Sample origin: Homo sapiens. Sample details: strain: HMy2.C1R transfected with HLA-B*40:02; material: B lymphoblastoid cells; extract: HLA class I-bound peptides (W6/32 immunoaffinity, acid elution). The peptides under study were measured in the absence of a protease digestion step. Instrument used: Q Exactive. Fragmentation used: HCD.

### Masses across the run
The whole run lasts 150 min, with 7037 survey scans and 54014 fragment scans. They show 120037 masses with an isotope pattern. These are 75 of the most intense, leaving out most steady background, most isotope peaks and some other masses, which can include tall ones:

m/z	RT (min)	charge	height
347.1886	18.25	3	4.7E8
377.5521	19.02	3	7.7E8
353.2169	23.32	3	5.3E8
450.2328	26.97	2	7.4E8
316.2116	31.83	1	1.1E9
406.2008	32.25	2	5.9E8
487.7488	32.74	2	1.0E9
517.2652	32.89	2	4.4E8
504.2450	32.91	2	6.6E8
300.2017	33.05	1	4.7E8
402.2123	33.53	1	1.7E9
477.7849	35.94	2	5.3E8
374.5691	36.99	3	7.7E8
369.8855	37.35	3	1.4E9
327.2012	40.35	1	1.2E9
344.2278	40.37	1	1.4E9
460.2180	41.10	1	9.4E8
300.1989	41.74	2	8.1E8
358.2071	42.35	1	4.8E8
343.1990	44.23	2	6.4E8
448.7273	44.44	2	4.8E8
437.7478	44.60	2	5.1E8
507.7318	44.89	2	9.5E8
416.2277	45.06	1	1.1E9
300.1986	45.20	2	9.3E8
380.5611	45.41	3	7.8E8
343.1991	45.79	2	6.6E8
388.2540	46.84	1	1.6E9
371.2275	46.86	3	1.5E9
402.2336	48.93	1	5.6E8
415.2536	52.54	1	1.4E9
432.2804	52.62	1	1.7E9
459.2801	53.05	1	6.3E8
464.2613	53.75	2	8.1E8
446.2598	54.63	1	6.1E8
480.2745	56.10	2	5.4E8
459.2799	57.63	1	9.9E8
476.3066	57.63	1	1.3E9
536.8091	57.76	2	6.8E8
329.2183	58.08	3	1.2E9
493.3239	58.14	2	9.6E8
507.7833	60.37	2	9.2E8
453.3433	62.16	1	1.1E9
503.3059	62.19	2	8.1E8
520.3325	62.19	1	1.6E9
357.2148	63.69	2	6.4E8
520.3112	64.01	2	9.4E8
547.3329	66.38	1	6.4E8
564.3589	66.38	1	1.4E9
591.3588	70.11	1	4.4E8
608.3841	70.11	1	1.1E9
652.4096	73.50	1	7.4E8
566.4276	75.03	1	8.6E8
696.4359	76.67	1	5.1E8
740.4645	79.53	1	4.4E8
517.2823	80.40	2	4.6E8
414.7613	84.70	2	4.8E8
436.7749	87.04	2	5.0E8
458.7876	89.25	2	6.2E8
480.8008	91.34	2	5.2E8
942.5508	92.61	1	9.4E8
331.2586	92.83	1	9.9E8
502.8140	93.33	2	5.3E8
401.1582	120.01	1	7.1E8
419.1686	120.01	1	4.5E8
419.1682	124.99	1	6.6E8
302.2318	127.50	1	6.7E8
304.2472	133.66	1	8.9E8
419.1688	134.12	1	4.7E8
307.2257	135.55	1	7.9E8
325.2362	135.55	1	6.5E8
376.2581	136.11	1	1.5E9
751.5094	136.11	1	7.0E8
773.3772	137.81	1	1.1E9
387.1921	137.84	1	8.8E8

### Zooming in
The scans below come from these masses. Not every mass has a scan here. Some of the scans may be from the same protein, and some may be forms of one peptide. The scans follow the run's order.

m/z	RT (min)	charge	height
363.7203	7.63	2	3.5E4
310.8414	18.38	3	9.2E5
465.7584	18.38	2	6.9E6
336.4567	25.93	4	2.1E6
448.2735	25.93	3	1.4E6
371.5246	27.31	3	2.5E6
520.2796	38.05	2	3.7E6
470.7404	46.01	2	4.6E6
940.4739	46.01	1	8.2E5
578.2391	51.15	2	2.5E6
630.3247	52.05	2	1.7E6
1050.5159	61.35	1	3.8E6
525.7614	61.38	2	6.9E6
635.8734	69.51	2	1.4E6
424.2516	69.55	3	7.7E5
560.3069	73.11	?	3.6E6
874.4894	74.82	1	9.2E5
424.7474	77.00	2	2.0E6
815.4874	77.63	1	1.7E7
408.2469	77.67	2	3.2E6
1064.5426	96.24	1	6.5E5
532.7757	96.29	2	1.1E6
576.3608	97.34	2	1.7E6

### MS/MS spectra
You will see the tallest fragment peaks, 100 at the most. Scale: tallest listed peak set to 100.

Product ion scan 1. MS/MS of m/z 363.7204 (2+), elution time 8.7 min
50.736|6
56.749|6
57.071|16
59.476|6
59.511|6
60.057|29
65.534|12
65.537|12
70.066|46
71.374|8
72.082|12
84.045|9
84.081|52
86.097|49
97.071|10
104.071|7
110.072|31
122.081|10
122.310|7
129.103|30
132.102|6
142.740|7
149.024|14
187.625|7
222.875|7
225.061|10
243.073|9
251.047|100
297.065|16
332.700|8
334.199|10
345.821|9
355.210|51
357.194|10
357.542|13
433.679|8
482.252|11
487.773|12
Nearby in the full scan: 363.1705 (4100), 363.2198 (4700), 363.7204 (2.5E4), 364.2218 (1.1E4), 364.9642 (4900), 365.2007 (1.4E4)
Fragment annotation: no ion series assigned
Call: unassigned

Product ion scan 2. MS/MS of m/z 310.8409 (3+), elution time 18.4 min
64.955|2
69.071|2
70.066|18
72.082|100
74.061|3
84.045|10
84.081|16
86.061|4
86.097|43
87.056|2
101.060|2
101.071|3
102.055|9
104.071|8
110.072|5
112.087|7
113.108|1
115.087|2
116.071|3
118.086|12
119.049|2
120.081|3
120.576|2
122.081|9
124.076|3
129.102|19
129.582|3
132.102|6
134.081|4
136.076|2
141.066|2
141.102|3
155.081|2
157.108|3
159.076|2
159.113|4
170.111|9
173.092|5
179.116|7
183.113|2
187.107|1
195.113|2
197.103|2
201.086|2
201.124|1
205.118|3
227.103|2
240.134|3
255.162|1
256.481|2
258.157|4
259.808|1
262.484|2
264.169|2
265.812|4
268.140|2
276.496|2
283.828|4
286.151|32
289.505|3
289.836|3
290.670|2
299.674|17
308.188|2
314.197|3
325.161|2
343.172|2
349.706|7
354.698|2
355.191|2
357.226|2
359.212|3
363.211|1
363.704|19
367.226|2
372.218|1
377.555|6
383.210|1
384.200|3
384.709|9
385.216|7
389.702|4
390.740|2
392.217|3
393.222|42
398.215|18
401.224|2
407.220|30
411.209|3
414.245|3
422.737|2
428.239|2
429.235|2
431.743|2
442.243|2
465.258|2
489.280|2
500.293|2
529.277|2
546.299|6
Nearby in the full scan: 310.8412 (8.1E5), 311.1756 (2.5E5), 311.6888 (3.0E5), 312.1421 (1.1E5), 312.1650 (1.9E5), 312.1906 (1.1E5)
Fragment annotation: y_1 at 118.09; y_2 at 205.12; y_4 at 489.28; y_5 at 546.30; b_2 at 286.15; b_3 at 385.22; b_4 at 442.24; b_5++ at 299.67; b_6++ at 363.70; b_7++ at 407.22; y_2-H2O at 187.11; y_5-NH3 at 529.28; b_2-H2O at 268.14; b_5-H2O++ at 290.67; b_6-H2O++ at 354.70; b_6-NH3++ at 355.19; b_7-H2O++ at 398.22; a_2 at 258.16; a_3 at 357.23; a_4 at 414.25; Imm-V at 72.08; Imm-E-H2O at 84.05; Imm-Q at 101.07; Imm-E at 102.06; Imm-R-NH3 at 112.09
Call: REVGRQSV
Estimated probability: 99%
From: Integrin beta-7 (ITGB7, P26010)

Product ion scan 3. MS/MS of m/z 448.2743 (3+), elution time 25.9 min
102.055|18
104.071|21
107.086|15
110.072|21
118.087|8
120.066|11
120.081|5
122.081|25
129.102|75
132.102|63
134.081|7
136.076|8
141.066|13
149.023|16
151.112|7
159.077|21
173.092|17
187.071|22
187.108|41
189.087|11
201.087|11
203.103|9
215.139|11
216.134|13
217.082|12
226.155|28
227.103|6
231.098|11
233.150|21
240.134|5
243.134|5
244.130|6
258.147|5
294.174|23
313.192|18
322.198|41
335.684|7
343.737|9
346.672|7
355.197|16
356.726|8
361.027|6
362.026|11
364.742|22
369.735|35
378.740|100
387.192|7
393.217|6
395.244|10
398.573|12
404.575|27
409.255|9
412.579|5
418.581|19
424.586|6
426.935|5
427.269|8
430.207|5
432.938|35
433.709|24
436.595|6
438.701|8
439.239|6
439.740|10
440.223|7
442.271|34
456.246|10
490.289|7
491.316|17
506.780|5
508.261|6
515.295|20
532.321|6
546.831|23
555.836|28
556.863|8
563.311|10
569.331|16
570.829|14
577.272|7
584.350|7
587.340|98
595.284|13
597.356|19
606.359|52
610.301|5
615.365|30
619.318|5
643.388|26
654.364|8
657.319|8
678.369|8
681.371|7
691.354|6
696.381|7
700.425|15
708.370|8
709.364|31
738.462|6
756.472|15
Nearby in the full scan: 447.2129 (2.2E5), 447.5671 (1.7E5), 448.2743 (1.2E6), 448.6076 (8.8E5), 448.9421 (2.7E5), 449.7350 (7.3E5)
Fragment annotation: y_1 at 132.10; y_2 at 233.15; y_4 at 490.29; y_5 at 587.34; y_5++ at 294.17; y_6 at 700.43; y_9++ at 556.86; b_2 at 231.10; b_4 at 515.30; b_5 at 643.39; b_5++ at 322.20; b_6 at 756.47; b_6++ at 378.74; b_7++ at 427.27; b_8++ at 491.32; b_9++ at 555.84; b_10++ at 606.36; y_2-H2O at 215.14; y_5-H2O at 569.33; b_5-H2O++ at 313.19; b_6-H2O at 738.46; b_6-H2O++ at 369.74; b_9-H2O++ at 546.83; b_10-H2O++ at 597.36; a_2 at 203.10; precursor-H2O+++ at 442.27; internal PK at 226.16; internal KE-H2O at 240.13; internal KE at 258.15; internal PKE at 355.20; internal PKET at 456.25; Imm-E at 102.06
Call: TERKKLPKETL
Estimated probability: 99%
From: Coatomer subunit alpha (COPA, P53621)

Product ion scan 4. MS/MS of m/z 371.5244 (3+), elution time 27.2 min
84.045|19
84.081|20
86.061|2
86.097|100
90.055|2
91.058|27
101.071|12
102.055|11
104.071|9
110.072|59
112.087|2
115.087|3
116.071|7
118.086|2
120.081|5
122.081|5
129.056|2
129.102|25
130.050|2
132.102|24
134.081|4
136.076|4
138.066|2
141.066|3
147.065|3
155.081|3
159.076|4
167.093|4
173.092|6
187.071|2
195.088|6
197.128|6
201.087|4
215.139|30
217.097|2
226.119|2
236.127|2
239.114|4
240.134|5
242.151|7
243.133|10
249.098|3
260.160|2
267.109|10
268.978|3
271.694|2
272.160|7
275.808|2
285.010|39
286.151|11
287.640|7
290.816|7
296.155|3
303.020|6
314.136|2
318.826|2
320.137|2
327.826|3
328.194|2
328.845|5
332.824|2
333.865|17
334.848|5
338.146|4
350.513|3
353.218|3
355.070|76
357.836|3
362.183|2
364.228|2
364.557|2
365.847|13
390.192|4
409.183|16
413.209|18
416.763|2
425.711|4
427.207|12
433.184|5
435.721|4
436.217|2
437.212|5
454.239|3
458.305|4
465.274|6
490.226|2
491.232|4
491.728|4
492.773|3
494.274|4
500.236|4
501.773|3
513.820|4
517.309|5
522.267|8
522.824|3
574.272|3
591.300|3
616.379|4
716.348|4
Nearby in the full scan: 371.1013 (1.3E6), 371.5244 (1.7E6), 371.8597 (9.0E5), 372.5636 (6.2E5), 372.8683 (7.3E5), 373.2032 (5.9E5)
Fragment annotation: y_1 at 132.10; y_2 at 260.16; y_4 at 454.24; y_5 at 591.30; y_5++ at 296.16; b_2 at 267.11; b_3 at 338.15; b_4 at 409.18; b_5 at 522.27; b_7 at 716.35; b_8++ at 427.21; b_9++ at 491.23; y_2-H2O at 242.15; y_2-NH3 at 243.13; y_4-NH3 at 437.21; y_5-NH3 at 574.27; y_5-NH3++ at 287.64; b_2-H2O at 249.10; b_3-H2O at 320.14; a_2 at 239.11; a_5 at 494.27; precursor-NH3+++ at 365.85; Imm-E-H2O at 84.05; Imm-L/I at 86.10; Imm-Q at 101.07; Imm-E at 102.06; Imm-H at 110.07
Call: HEAAIHGHQL
Estimated probability: 99%
From: Ankyrin repeat and SOCS box protein 9 (ASB9, Q96DX5)

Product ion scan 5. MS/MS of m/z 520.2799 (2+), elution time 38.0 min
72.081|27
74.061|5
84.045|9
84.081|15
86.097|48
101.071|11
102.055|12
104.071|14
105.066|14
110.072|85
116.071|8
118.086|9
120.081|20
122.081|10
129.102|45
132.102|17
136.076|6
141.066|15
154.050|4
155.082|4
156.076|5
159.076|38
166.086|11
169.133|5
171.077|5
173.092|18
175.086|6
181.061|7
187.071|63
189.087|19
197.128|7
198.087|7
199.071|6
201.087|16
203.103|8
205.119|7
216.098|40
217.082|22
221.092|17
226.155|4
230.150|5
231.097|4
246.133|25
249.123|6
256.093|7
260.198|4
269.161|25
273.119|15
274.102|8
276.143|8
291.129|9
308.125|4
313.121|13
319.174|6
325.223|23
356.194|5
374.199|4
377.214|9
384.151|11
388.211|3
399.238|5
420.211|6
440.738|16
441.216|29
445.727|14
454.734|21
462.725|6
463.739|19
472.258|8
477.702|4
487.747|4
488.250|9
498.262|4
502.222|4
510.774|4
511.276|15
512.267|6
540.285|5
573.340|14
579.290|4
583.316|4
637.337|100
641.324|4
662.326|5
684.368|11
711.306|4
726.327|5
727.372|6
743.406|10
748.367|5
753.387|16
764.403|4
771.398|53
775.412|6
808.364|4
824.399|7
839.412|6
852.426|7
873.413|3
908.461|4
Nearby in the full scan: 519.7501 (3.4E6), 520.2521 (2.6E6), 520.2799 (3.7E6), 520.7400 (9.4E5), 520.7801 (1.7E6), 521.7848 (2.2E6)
Fragment annotation: y_1 at 132.10; y_2 at 269.16; y_3 at 356.19; y_6 at 641.32; b_3 at 399.24; b_5 at 583.32; b_6 at 684.37; b_7 at 771.40; b_8 at 908.46; b_8++ at 454.73; b_7-H2O at 753.39; b_8-H2O++ at 445.73; a_7 at 743.41; precursor-H2O++ at 511.28; Imm-T at 74.06; Imm-E-H2O at 84.05; Imm-L/I at 86.10; Imm-E at 102.06; Imm-H at 110.07
Call: RELPSTSHL
Estimated probability: 95%
From: Protein SFI1 homolog (SFI1, A8K8P3)

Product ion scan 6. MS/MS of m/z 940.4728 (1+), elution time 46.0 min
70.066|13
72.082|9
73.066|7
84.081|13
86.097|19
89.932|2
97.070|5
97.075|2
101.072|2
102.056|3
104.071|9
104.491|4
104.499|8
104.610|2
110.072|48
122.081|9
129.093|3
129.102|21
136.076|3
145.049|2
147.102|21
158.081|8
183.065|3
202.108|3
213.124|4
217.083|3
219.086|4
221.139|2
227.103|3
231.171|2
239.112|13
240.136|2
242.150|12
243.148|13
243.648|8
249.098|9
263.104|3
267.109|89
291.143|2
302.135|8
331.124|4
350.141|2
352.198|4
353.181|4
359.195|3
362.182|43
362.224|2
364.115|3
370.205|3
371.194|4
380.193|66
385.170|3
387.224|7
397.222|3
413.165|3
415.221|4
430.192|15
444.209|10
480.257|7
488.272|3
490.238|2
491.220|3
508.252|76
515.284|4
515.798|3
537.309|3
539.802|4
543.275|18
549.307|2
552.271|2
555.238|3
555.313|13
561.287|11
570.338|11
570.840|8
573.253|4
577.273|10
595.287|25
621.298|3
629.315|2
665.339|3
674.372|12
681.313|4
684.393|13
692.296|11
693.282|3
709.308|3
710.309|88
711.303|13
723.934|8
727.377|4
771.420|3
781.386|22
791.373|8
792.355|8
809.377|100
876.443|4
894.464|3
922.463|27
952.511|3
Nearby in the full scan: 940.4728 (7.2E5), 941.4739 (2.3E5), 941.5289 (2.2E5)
Fragment annotation: y_2 at 231.17; y_5 at 561.29; y_6 at 674.37; b_2 at 267.11; b_3 at 380.19; b_4 at 508.25; b_5 at 595.29; b_6 at 710.31; b_7 at 809.38; y_4-H2O at 415.22; y_5-H2O at 543.28; b_4-H2O at 490.24; b_4-NH3 at 491.22; b_5-H2O at 577.27; b_6-H2O at 692.30; b_6-NH3 at 693.28; b_7-H2O at 791.37; b_7-NH3 at 792.36; a_2 at 239.11; a_3 at 352.20; a_4 at 480.26; a_7 at 781.39; precursor-H2O at 922.46; internal IQ at 242.15; internal SDV at 302.14; internal QSD at 331.12; internal EIQ-H2O at 353.18; internal EIQ at 371.19; internal QSDV at 430.19; internal IQSD at 444.21; Imm-V at 72.08; Imm-L/I at 86.10; Imm-Q at 101.07; Imm-E at 102.06; Imm-H at 110.07
Call: HEIQSDVL
Estimated probability: 99%
From: DNA-directed RNA polymerase II subunit RPB3 (POLR2C, P19387)

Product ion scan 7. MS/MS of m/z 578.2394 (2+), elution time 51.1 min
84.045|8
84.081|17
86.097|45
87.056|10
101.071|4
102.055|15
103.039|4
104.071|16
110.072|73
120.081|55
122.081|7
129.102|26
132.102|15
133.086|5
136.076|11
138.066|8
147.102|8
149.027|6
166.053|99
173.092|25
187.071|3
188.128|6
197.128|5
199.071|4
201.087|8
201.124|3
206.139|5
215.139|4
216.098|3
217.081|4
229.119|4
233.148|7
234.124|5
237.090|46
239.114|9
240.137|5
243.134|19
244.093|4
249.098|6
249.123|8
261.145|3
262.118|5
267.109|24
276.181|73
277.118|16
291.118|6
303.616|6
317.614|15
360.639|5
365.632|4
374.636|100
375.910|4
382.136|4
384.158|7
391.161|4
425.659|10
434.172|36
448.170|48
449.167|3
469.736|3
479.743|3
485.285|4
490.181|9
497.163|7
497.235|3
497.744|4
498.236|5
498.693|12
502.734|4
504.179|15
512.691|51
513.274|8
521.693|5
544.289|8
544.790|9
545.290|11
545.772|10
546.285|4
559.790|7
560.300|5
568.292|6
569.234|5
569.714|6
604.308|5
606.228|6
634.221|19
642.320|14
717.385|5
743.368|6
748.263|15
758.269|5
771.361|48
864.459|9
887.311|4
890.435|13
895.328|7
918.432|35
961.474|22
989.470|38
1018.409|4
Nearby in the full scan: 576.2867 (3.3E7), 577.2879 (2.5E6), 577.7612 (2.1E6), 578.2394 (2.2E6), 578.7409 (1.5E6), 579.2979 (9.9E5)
Fragment annotation: y_1 at 132.10; y_2 at 261.15; y_8 at 1018.41; b_2 at 267.11; b_3 at 382.14; b_4 at 497.16; b_5 at 634.22; b_5++ at 317.61; b_6 at 748.26; b_6++ at 374.64; b_7 at 895.33; b_7++ at 448.17; b_8++ at 512.69; y_2-H2O at 243.13; b_2-H2O at 249.10; b_6-H2O++ at 365.63; b_8-NH3++ at 504.18; a_2 at 239.11; a_5 at 606.23; precursor-H2O++ at 569.23; internal NFE at 391.16; Imm-E-H2O at 84.05; Imm-L/I at 86.10; Imm-N at 87.06; Imm-E at 102.06; Imm-H at 110.07; Imm-F at 120.08
Call: HEDDHNFEL
Estimated probability: 99%
From: Atlastin-2 (ATL2, Q8NHH9)

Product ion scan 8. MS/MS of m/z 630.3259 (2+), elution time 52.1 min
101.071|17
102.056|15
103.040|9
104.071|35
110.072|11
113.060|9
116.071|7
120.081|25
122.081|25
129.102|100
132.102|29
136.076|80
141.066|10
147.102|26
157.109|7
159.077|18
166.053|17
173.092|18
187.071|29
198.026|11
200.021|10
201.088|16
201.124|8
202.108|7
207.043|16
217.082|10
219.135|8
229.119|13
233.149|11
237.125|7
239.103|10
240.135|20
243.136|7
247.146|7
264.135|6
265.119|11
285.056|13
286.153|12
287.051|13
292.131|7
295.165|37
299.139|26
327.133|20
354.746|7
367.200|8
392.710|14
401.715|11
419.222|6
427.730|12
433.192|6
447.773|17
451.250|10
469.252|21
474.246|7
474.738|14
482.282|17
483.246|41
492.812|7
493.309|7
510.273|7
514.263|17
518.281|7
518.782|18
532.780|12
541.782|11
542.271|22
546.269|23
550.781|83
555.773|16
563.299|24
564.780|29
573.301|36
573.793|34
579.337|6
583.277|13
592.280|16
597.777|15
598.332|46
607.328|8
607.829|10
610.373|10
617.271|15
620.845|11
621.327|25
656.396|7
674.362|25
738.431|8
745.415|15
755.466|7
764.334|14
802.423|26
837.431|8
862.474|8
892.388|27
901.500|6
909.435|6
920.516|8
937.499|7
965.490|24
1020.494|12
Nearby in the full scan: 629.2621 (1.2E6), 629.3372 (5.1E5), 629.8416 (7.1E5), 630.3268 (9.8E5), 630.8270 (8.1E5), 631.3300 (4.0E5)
Fragment annotation: y_1 at 132.10; y_2 at 295.17; b_2 at 286.15; b_3 at 433.19; b_4 at 546.27; b_5 at 674.36; b_6 at 802.42; b_6++ at 401.72; b_7 at 965.49; b_7++ at 483.25; b_8++ at 564.78; b_6-H2O++ at 392.71; b_7-H2O++ at 474.25; b_7-NH3++ at 474.74; b_8-H2O++ at 555.77; precursor-H2O++ at 621.33; Imm-Q at 101.07; Imm-E at 102.06; Imm-Y at 136.08
Call: REM[Oxidation]LKQYYI
Estimated probability: 99%
From: Cytochrome b5 type B (CYB5B, O43169)

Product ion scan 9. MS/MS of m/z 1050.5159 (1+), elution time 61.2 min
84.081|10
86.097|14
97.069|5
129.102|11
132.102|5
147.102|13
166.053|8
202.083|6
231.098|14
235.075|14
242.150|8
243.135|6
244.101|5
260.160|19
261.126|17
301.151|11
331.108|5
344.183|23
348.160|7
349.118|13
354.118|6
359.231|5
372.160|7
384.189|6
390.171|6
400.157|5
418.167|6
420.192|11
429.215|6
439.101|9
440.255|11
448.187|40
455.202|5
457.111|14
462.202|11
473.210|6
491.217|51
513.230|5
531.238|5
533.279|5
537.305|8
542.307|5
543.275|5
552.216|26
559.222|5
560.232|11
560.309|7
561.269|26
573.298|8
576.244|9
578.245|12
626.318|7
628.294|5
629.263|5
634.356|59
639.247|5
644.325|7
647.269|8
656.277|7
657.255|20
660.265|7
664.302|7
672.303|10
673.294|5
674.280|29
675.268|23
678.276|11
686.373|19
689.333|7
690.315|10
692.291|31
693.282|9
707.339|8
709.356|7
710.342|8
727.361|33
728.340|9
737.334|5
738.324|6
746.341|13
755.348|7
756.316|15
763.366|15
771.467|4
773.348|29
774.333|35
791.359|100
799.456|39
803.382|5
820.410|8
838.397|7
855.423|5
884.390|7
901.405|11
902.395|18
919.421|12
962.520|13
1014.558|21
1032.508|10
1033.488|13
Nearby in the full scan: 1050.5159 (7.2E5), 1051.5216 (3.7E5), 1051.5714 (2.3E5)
Fragment annotation: y_1 at 132.10; y_2 at 260.16; y_3 at 359.23; y_5 at 560.31; y_6 at 707.34; b_2 at 231.10; b_3 at 344.18; b_4 at 491.22; b_5 at 578.25; b_6 at 692.29; b_7 at 791.36; b_8 at 919.42; y_2-H2O at 242.15; y_5-NH3 at 543.28; y_6-H2O at 689.33; y_6-NH3 at 690.32; b_4-H2O at 473.21; b_5-H2O at 560.23; b_6-CH4SO at 628.29; b_6-H2O at 674.28; b_6-NH3 at 675.27; b_7-CH4SO at 727.36; b_7-H2O at 773.35; b_7-NH3 at 774.33; b_8-CH4SO at 855.42; b_8-H2O at 901.41; b_8-NH3 at 902.40; a_6 at 664.30; a_7 at 763.37; precursor-H2O at 1032.51; precursor-NH3 at 1033.49; internal SNV at 301.15; internal M[Oxidation]SN-H2O at 331.11; internal IM[Oxidation]S at 348.16; internal M[Oxidation]SN at 349.12; internal EIM[Oxidation]-H2O at 372.16; internal EIM[Oxidation] at 390.17; internal M[Oxidation]SNV at 448.19; internal IM[Oxidation]SN at 462.20; Imm-L/I at 86.10
Call: TEIM[Oxidation]SNVQL
Estimated probability: 99%
From: 26S proteasome non-ATPase regulatory subunit 2 (PSMD2, Q13200)

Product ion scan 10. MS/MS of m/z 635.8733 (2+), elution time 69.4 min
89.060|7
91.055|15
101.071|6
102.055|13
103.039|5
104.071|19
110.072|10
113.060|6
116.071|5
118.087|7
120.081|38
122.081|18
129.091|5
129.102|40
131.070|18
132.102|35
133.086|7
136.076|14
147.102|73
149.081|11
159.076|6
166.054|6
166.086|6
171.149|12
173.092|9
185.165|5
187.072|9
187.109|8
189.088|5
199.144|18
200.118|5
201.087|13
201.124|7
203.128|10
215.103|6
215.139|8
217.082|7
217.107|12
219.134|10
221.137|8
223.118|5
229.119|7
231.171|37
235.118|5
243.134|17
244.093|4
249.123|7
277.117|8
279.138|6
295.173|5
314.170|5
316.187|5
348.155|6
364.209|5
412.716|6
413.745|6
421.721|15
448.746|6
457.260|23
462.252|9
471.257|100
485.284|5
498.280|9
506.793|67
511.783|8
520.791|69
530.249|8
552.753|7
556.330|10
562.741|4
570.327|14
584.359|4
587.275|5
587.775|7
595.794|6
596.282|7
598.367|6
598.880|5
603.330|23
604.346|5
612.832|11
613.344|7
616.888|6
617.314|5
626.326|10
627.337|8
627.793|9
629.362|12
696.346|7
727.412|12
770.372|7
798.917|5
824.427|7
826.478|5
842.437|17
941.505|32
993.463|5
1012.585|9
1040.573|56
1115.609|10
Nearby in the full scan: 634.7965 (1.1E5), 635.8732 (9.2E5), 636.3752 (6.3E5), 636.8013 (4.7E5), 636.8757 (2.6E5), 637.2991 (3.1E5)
Fragment annotation: y_1 at 132.10; y_2 at 231.17; b_4 at 485.28; b_5 at 598.37; b_6 at 727.41; b_6++ at 364.21; b_7 at 842.44; b_7++ at 421.72; b_8 at 941.51; b_8++ at 471.26; b_9 at 1040.57; b_9++ at 520.79; b_10++ at 570.33; b_7-H2O at 824.43; b_7-H2O++ at 412.72; b_8-H2O++ at 462.25; b_9-H2O++ at 511.78; a_9 at 1012.59; internal ALE at 314.17; Imm-E at 102.06
Call: REKALEDVVVL
Estimated probability: 99%
From: DENN domain-containing protein 1C (DENND1C, Q8IV53)

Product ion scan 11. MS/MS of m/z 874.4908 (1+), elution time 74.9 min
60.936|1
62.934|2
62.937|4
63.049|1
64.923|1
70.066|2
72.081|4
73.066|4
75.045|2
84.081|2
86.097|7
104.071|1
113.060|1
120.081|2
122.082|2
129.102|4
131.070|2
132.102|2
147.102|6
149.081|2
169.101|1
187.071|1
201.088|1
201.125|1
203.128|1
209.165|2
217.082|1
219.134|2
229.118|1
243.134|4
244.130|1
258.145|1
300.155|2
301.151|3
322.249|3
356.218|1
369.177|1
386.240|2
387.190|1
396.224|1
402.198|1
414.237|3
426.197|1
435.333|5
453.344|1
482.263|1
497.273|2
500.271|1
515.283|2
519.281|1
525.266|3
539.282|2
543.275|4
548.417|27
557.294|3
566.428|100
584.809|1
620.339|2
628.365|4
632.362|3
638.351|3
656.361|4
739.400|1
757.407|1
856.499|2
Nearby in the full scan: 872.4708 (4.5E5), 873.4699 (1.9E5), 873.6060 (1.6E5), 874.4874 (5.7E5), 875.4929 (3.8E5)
Fragment annotation: y_2 at 219.13; y_6 at 519.28; y_7 at 632.36; b_2 at 243.13; b_3 at 356.22; b_5 at 500.27; b_6 at 557.29; b_7 at 656.36; b_8 at 757.41; y_2-H2O at 201.13; b_5-H2O at 482.26; b_6-H2O at 539.28; b_7-H2O at 638.35; b_8-H2O at 739.40; a_7 at 628.37; Imm-V at 72.08; Imm-L/I at 86.10
Call: LELGSGVTV
Estimated probability: 80%
Runners-up: KEELGVTV (15%)
From: DENN domain-containing protein 1C (DENND1C, Q8IV53), if the peptide is right

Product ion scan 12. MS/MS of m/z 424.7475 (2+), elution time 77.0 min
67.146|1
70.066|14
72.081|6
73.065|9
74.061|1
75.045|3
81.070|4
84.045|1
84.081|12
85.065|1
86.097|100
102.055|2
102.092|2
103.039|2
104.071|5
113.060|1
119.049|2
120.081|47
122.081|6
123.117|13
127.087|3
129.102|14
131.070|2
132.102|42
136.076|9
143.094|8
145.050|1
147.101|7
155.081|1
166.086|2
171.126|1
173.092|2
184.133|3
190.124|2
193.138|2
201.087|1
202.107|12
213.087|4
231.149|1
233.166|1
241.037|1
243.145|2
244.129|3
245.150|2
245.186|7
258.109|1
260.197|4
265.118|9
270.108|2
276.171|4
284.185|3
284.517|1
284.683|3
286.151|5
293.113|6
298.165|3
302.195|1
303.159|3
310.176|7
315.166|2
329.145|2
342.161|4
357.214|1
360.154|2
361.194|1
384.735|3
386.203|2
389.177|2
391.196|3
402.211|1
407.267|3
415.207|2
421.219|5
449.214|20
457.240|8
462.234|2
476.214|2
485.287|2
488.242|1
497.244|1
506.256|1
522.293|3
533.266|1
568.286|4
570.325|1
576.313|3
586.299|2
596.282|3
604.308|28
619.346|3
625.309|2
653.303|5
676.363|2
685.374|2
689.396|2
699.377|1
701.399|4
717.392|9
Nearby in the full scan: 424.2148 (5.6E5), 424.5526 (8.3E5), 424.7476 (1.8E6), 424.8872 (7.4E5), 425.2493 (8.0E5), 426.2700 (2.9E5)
Fragment annotation: y_1 at 132.10; y_2 at 245.19; b_2 at 244.13; b_3 at 315.17; b_4 at 386.20; b_5 at 457.24; b_6 at 604.31; b_7 at 717.39; b_6-H2O at 586.30; b_7-H2O at 699.38; a_6 at 576.31; a_7 at 689.40; internal DAA at 258.11; internal DAAA at 329.15; Imm-K-NH3 at 84.08; Imm-L/I at 86.10; Imm-F at 120.08
Call: KDAAAFLL
Estimated probability: 99%
From: Clustered mitochondria protein homolog (CLUH, O75153)

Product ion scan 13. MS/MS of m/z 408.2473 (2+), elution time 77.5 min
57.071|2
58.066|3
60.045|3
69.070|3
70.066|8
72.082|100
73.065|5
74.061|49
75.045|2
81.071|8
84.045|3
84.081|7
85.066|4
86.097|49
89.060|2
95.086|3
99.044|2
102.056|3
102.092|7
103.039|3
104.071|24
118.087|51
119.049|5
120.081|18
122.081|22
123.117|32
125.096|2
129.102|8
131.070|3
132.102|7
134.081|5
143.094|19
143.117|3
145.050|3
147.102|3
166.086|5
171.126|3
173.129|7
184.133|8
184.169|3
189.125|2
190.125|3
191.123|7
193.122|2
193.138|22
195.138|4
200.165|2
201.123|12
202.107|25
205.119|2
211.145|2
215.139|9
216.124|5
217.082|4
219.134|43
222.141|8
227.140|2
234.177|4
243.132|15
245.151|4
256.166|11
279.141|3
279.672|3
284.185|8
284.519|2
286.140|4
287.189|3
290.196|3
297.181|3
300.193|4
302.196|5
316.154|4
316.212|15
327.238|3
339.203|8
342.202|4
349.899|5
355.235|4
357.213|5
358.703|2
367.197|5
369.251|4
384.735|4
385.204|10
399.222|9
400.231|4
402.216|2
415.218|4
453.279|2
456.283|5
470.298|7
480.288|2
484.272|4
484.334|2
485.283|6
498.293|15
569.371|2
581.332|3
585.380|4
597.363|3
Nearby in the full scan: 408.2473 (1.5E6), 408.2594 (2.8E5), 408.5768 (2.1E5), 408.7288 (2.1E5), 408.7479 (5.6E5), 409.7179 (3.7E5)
Fragment annotation: y_1 at 118.09; y_2 at 219.13; b_2 at 243.13; b_3 at 342.20; b_4 at 399.22; b_5 at 498.29; b_6 at 597.36; y_2-H2O at 201.12; y_3-H2O at 300.19; y_5-H2O at 456.28; b_5-H2O at 480.29; a_2 at 215.14; a_5 at 470.30; internal VGV at 256.17; internal EVG at 286.14; internal VGVV at 355.24; internal GVVT at 357.21; Imm-V at 72.08; Imm-T at 74.06; Imm-E-H2O at 84.05; Imm-L/I at 86.10; Imm-E at 102.06
Call: IEVGVVTV
Estimated probability: 98%
From: Proteasome subunit alpha type-6 (PSMA6, P60900)

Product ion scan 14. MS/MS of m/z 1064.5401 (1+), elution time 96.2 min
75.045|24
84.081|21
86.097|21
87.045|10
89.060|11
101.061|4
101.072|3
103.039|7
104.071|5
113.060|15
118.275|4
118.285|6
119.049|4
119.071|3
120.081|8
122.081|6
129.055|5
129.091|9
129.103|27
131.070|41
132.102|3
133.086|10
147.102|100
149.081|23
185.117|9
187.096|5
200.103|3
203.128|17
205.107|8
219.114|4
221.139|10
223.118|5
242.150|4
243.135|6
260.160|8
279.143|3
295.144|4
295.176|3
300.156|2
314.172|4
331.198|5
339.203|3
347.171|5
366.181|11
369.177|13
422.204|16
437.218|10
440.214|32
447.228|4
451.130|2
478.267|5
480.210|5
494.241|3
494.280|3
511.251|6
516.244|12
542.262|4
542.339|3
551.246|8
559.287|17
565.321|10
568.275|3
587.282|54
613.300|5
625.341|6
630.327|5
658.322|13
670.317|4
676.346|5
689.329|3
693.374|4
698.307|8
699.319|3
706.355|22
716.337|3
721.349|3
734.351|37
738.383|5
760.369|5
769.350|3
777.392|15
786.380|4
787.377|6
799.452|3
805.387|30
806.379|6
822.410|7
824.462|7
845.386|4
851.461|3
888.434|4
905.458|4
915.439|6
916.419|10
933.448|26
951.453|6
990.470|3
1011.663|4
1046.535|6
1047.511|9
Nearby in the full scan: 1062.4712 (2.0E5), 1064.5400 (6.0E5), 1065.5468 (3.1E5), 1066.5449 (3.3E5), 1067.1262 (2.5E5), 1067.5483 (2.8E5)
Fragment annotation: y_1 at 132.10; y_2 at 260.16; y_3 at 331.20; y_4 at 478.27; y_5 at 625.34; y_7 at 824.46; b_3 at 369.18; b_4 at 440.21; b_5 at 587.28; b_6 at 734.35; b_7 at 805.39; b_8 at 933.45; y_2-H2O at 242.15; b_4-H2O at 422.20; b_6-H2O at 716.34; b_7-H2O at 787.38; b_8-H2O at 915.44; b_8-NH3 at 916.42; a_5 at 559.29; a_6 at 706.36; a_7 at 777.39; a_8 at 905.46; precursor-H2O at 1046.54; precursor-NH3 at 1047.51; internal FAQ at 347.17; internal AFF at 366.18; internal AFFA at 437.22; internal FFAQ at 494.24; internal KAFF at 494.28; Imm-K-NH3 at 84.08; Imm-L/I at 86.10; Imm-Q at 101.07; Imm-F at 120.08
Call: [Gln->pyro-Glu]-QEKAFFAQL
Estimated probability: 99%
From: Nuclear factor erythroid 2-related factor 2 (NFE2L2, Q16236)

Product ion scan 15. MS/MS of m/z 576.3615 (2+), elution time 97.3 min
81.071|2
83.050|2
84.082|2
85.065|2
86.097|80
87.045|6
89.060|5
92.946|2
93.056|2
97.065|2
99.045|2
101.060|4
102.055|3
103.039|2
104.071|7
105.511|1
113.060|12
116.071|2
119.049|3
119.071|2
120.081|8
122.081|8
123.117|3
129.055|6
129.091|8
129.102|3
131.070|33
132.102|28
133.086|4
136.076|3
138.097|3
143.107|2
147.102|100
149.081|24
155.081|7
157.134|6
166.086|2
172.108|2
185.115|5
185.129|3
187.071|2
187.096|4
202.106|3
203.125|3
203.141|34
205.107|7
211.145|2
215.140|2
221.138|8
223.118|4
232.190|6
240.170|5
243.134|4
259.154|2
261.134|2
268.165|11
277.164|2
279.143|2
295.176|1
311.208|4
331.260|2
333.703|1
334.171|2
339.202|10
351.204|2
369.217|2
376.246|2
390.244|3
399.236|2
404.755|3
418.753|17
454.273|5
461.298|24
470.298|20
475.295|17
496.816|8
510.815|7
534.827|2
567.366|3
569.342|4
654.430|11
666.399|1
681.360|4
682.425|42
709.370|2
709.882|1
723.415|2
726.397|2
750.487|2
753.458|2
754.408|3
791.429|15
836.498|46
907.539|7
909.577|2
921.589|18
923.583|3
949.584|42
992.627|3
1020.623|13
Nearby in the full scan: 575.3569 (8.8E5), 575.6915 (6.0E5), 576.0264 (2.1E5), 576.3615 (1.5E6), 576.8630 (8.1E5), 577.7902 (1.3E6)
Fragment annotation: y_1 at 132.10; y_2 at 203.14; y_5 at 470.30; b_2 at 243.13; b_3 at 399.24; b_5 at 569.34; b_6 at 682.43; b_7++ at 390.24; b_8 at 836.50; b_8++ at 418.75; b_9 at 949.58; b_9++ at 475.30; b_10 at 1020.62; b_10++ at 510.82; y_2-H2O at 185.13; a_2 at 215.14; a_6 at 654.43; a_9 at 921.59; a_10 at 992.63; internal PG at 155.08; internal LP at 211.15; internal GLP at 268.17; internal PGLA at 339.20; Imm-L/I at 86.10; Imm-E at 102.06
Call: LERLGLPGLAL
Estimated probability: 99%
From: Cytochrome P450 7B1 (CYP7B1, O75881)

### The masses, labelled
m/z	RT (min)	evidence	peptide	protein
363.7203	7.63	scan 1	no label	-
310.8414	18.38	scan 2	REVGRQSV	ITGB7
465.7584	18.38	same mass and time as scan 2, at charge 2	REVGRQSV	ITGB7
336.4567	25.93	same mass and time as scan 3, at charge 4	TERKKLPKETL	COPA
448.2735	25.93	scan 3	TERKKLPKETL	COPA
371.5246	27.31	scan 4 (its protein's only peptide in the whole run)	HEAAIHGHQL	ASB9 (rests on one peptide)
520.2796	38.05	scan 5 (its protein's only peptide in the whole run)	RELPSTSHL	SFI1 (rests on one peptide)
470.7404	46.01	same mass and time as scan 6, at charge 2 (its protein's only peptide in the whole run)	HEIQSDVL	POLR2C (rests on one peptide)
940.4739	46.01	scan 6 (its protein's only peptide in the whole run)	HEIQSDVL	POLR2C (rests on one peptide)
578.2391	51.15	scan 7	HEDDHNFEL	ATL2
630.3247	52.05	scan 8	REM[Oxidation]LKQYYI	CYB5B
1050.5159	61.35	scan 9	TEIM[Oxidation]SNVQL	PSMD2
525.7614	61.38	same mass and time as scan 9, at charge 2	TEIM[Oxidation]SNVQL	PSMD2
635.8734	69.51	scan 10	REKALEDVVVL	DENND1C
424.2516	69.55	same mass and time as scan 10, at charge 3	REKALEDVVVL	DENND1C
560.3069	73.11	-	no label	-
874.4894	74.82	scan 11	LELGSGVTV (uncertain)	DENND1C, if the peptide is right
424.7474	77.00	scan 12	KDAAAFLL	CLUH
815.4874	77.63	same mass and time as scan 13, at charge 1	IEVGVVTV	PSMA6
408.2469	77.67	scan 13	IEVGVVTV	PSMA6
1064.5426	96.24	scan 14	[Gln->pyro-Glu]-QEKAFFAQL	NFE2L2
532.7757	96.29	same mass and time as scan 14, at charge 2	[Gln->pyro-Glu]-QEKAFFAQL	NFE2L2
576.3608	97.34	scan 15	LERLGLPGLAL	CYP7B1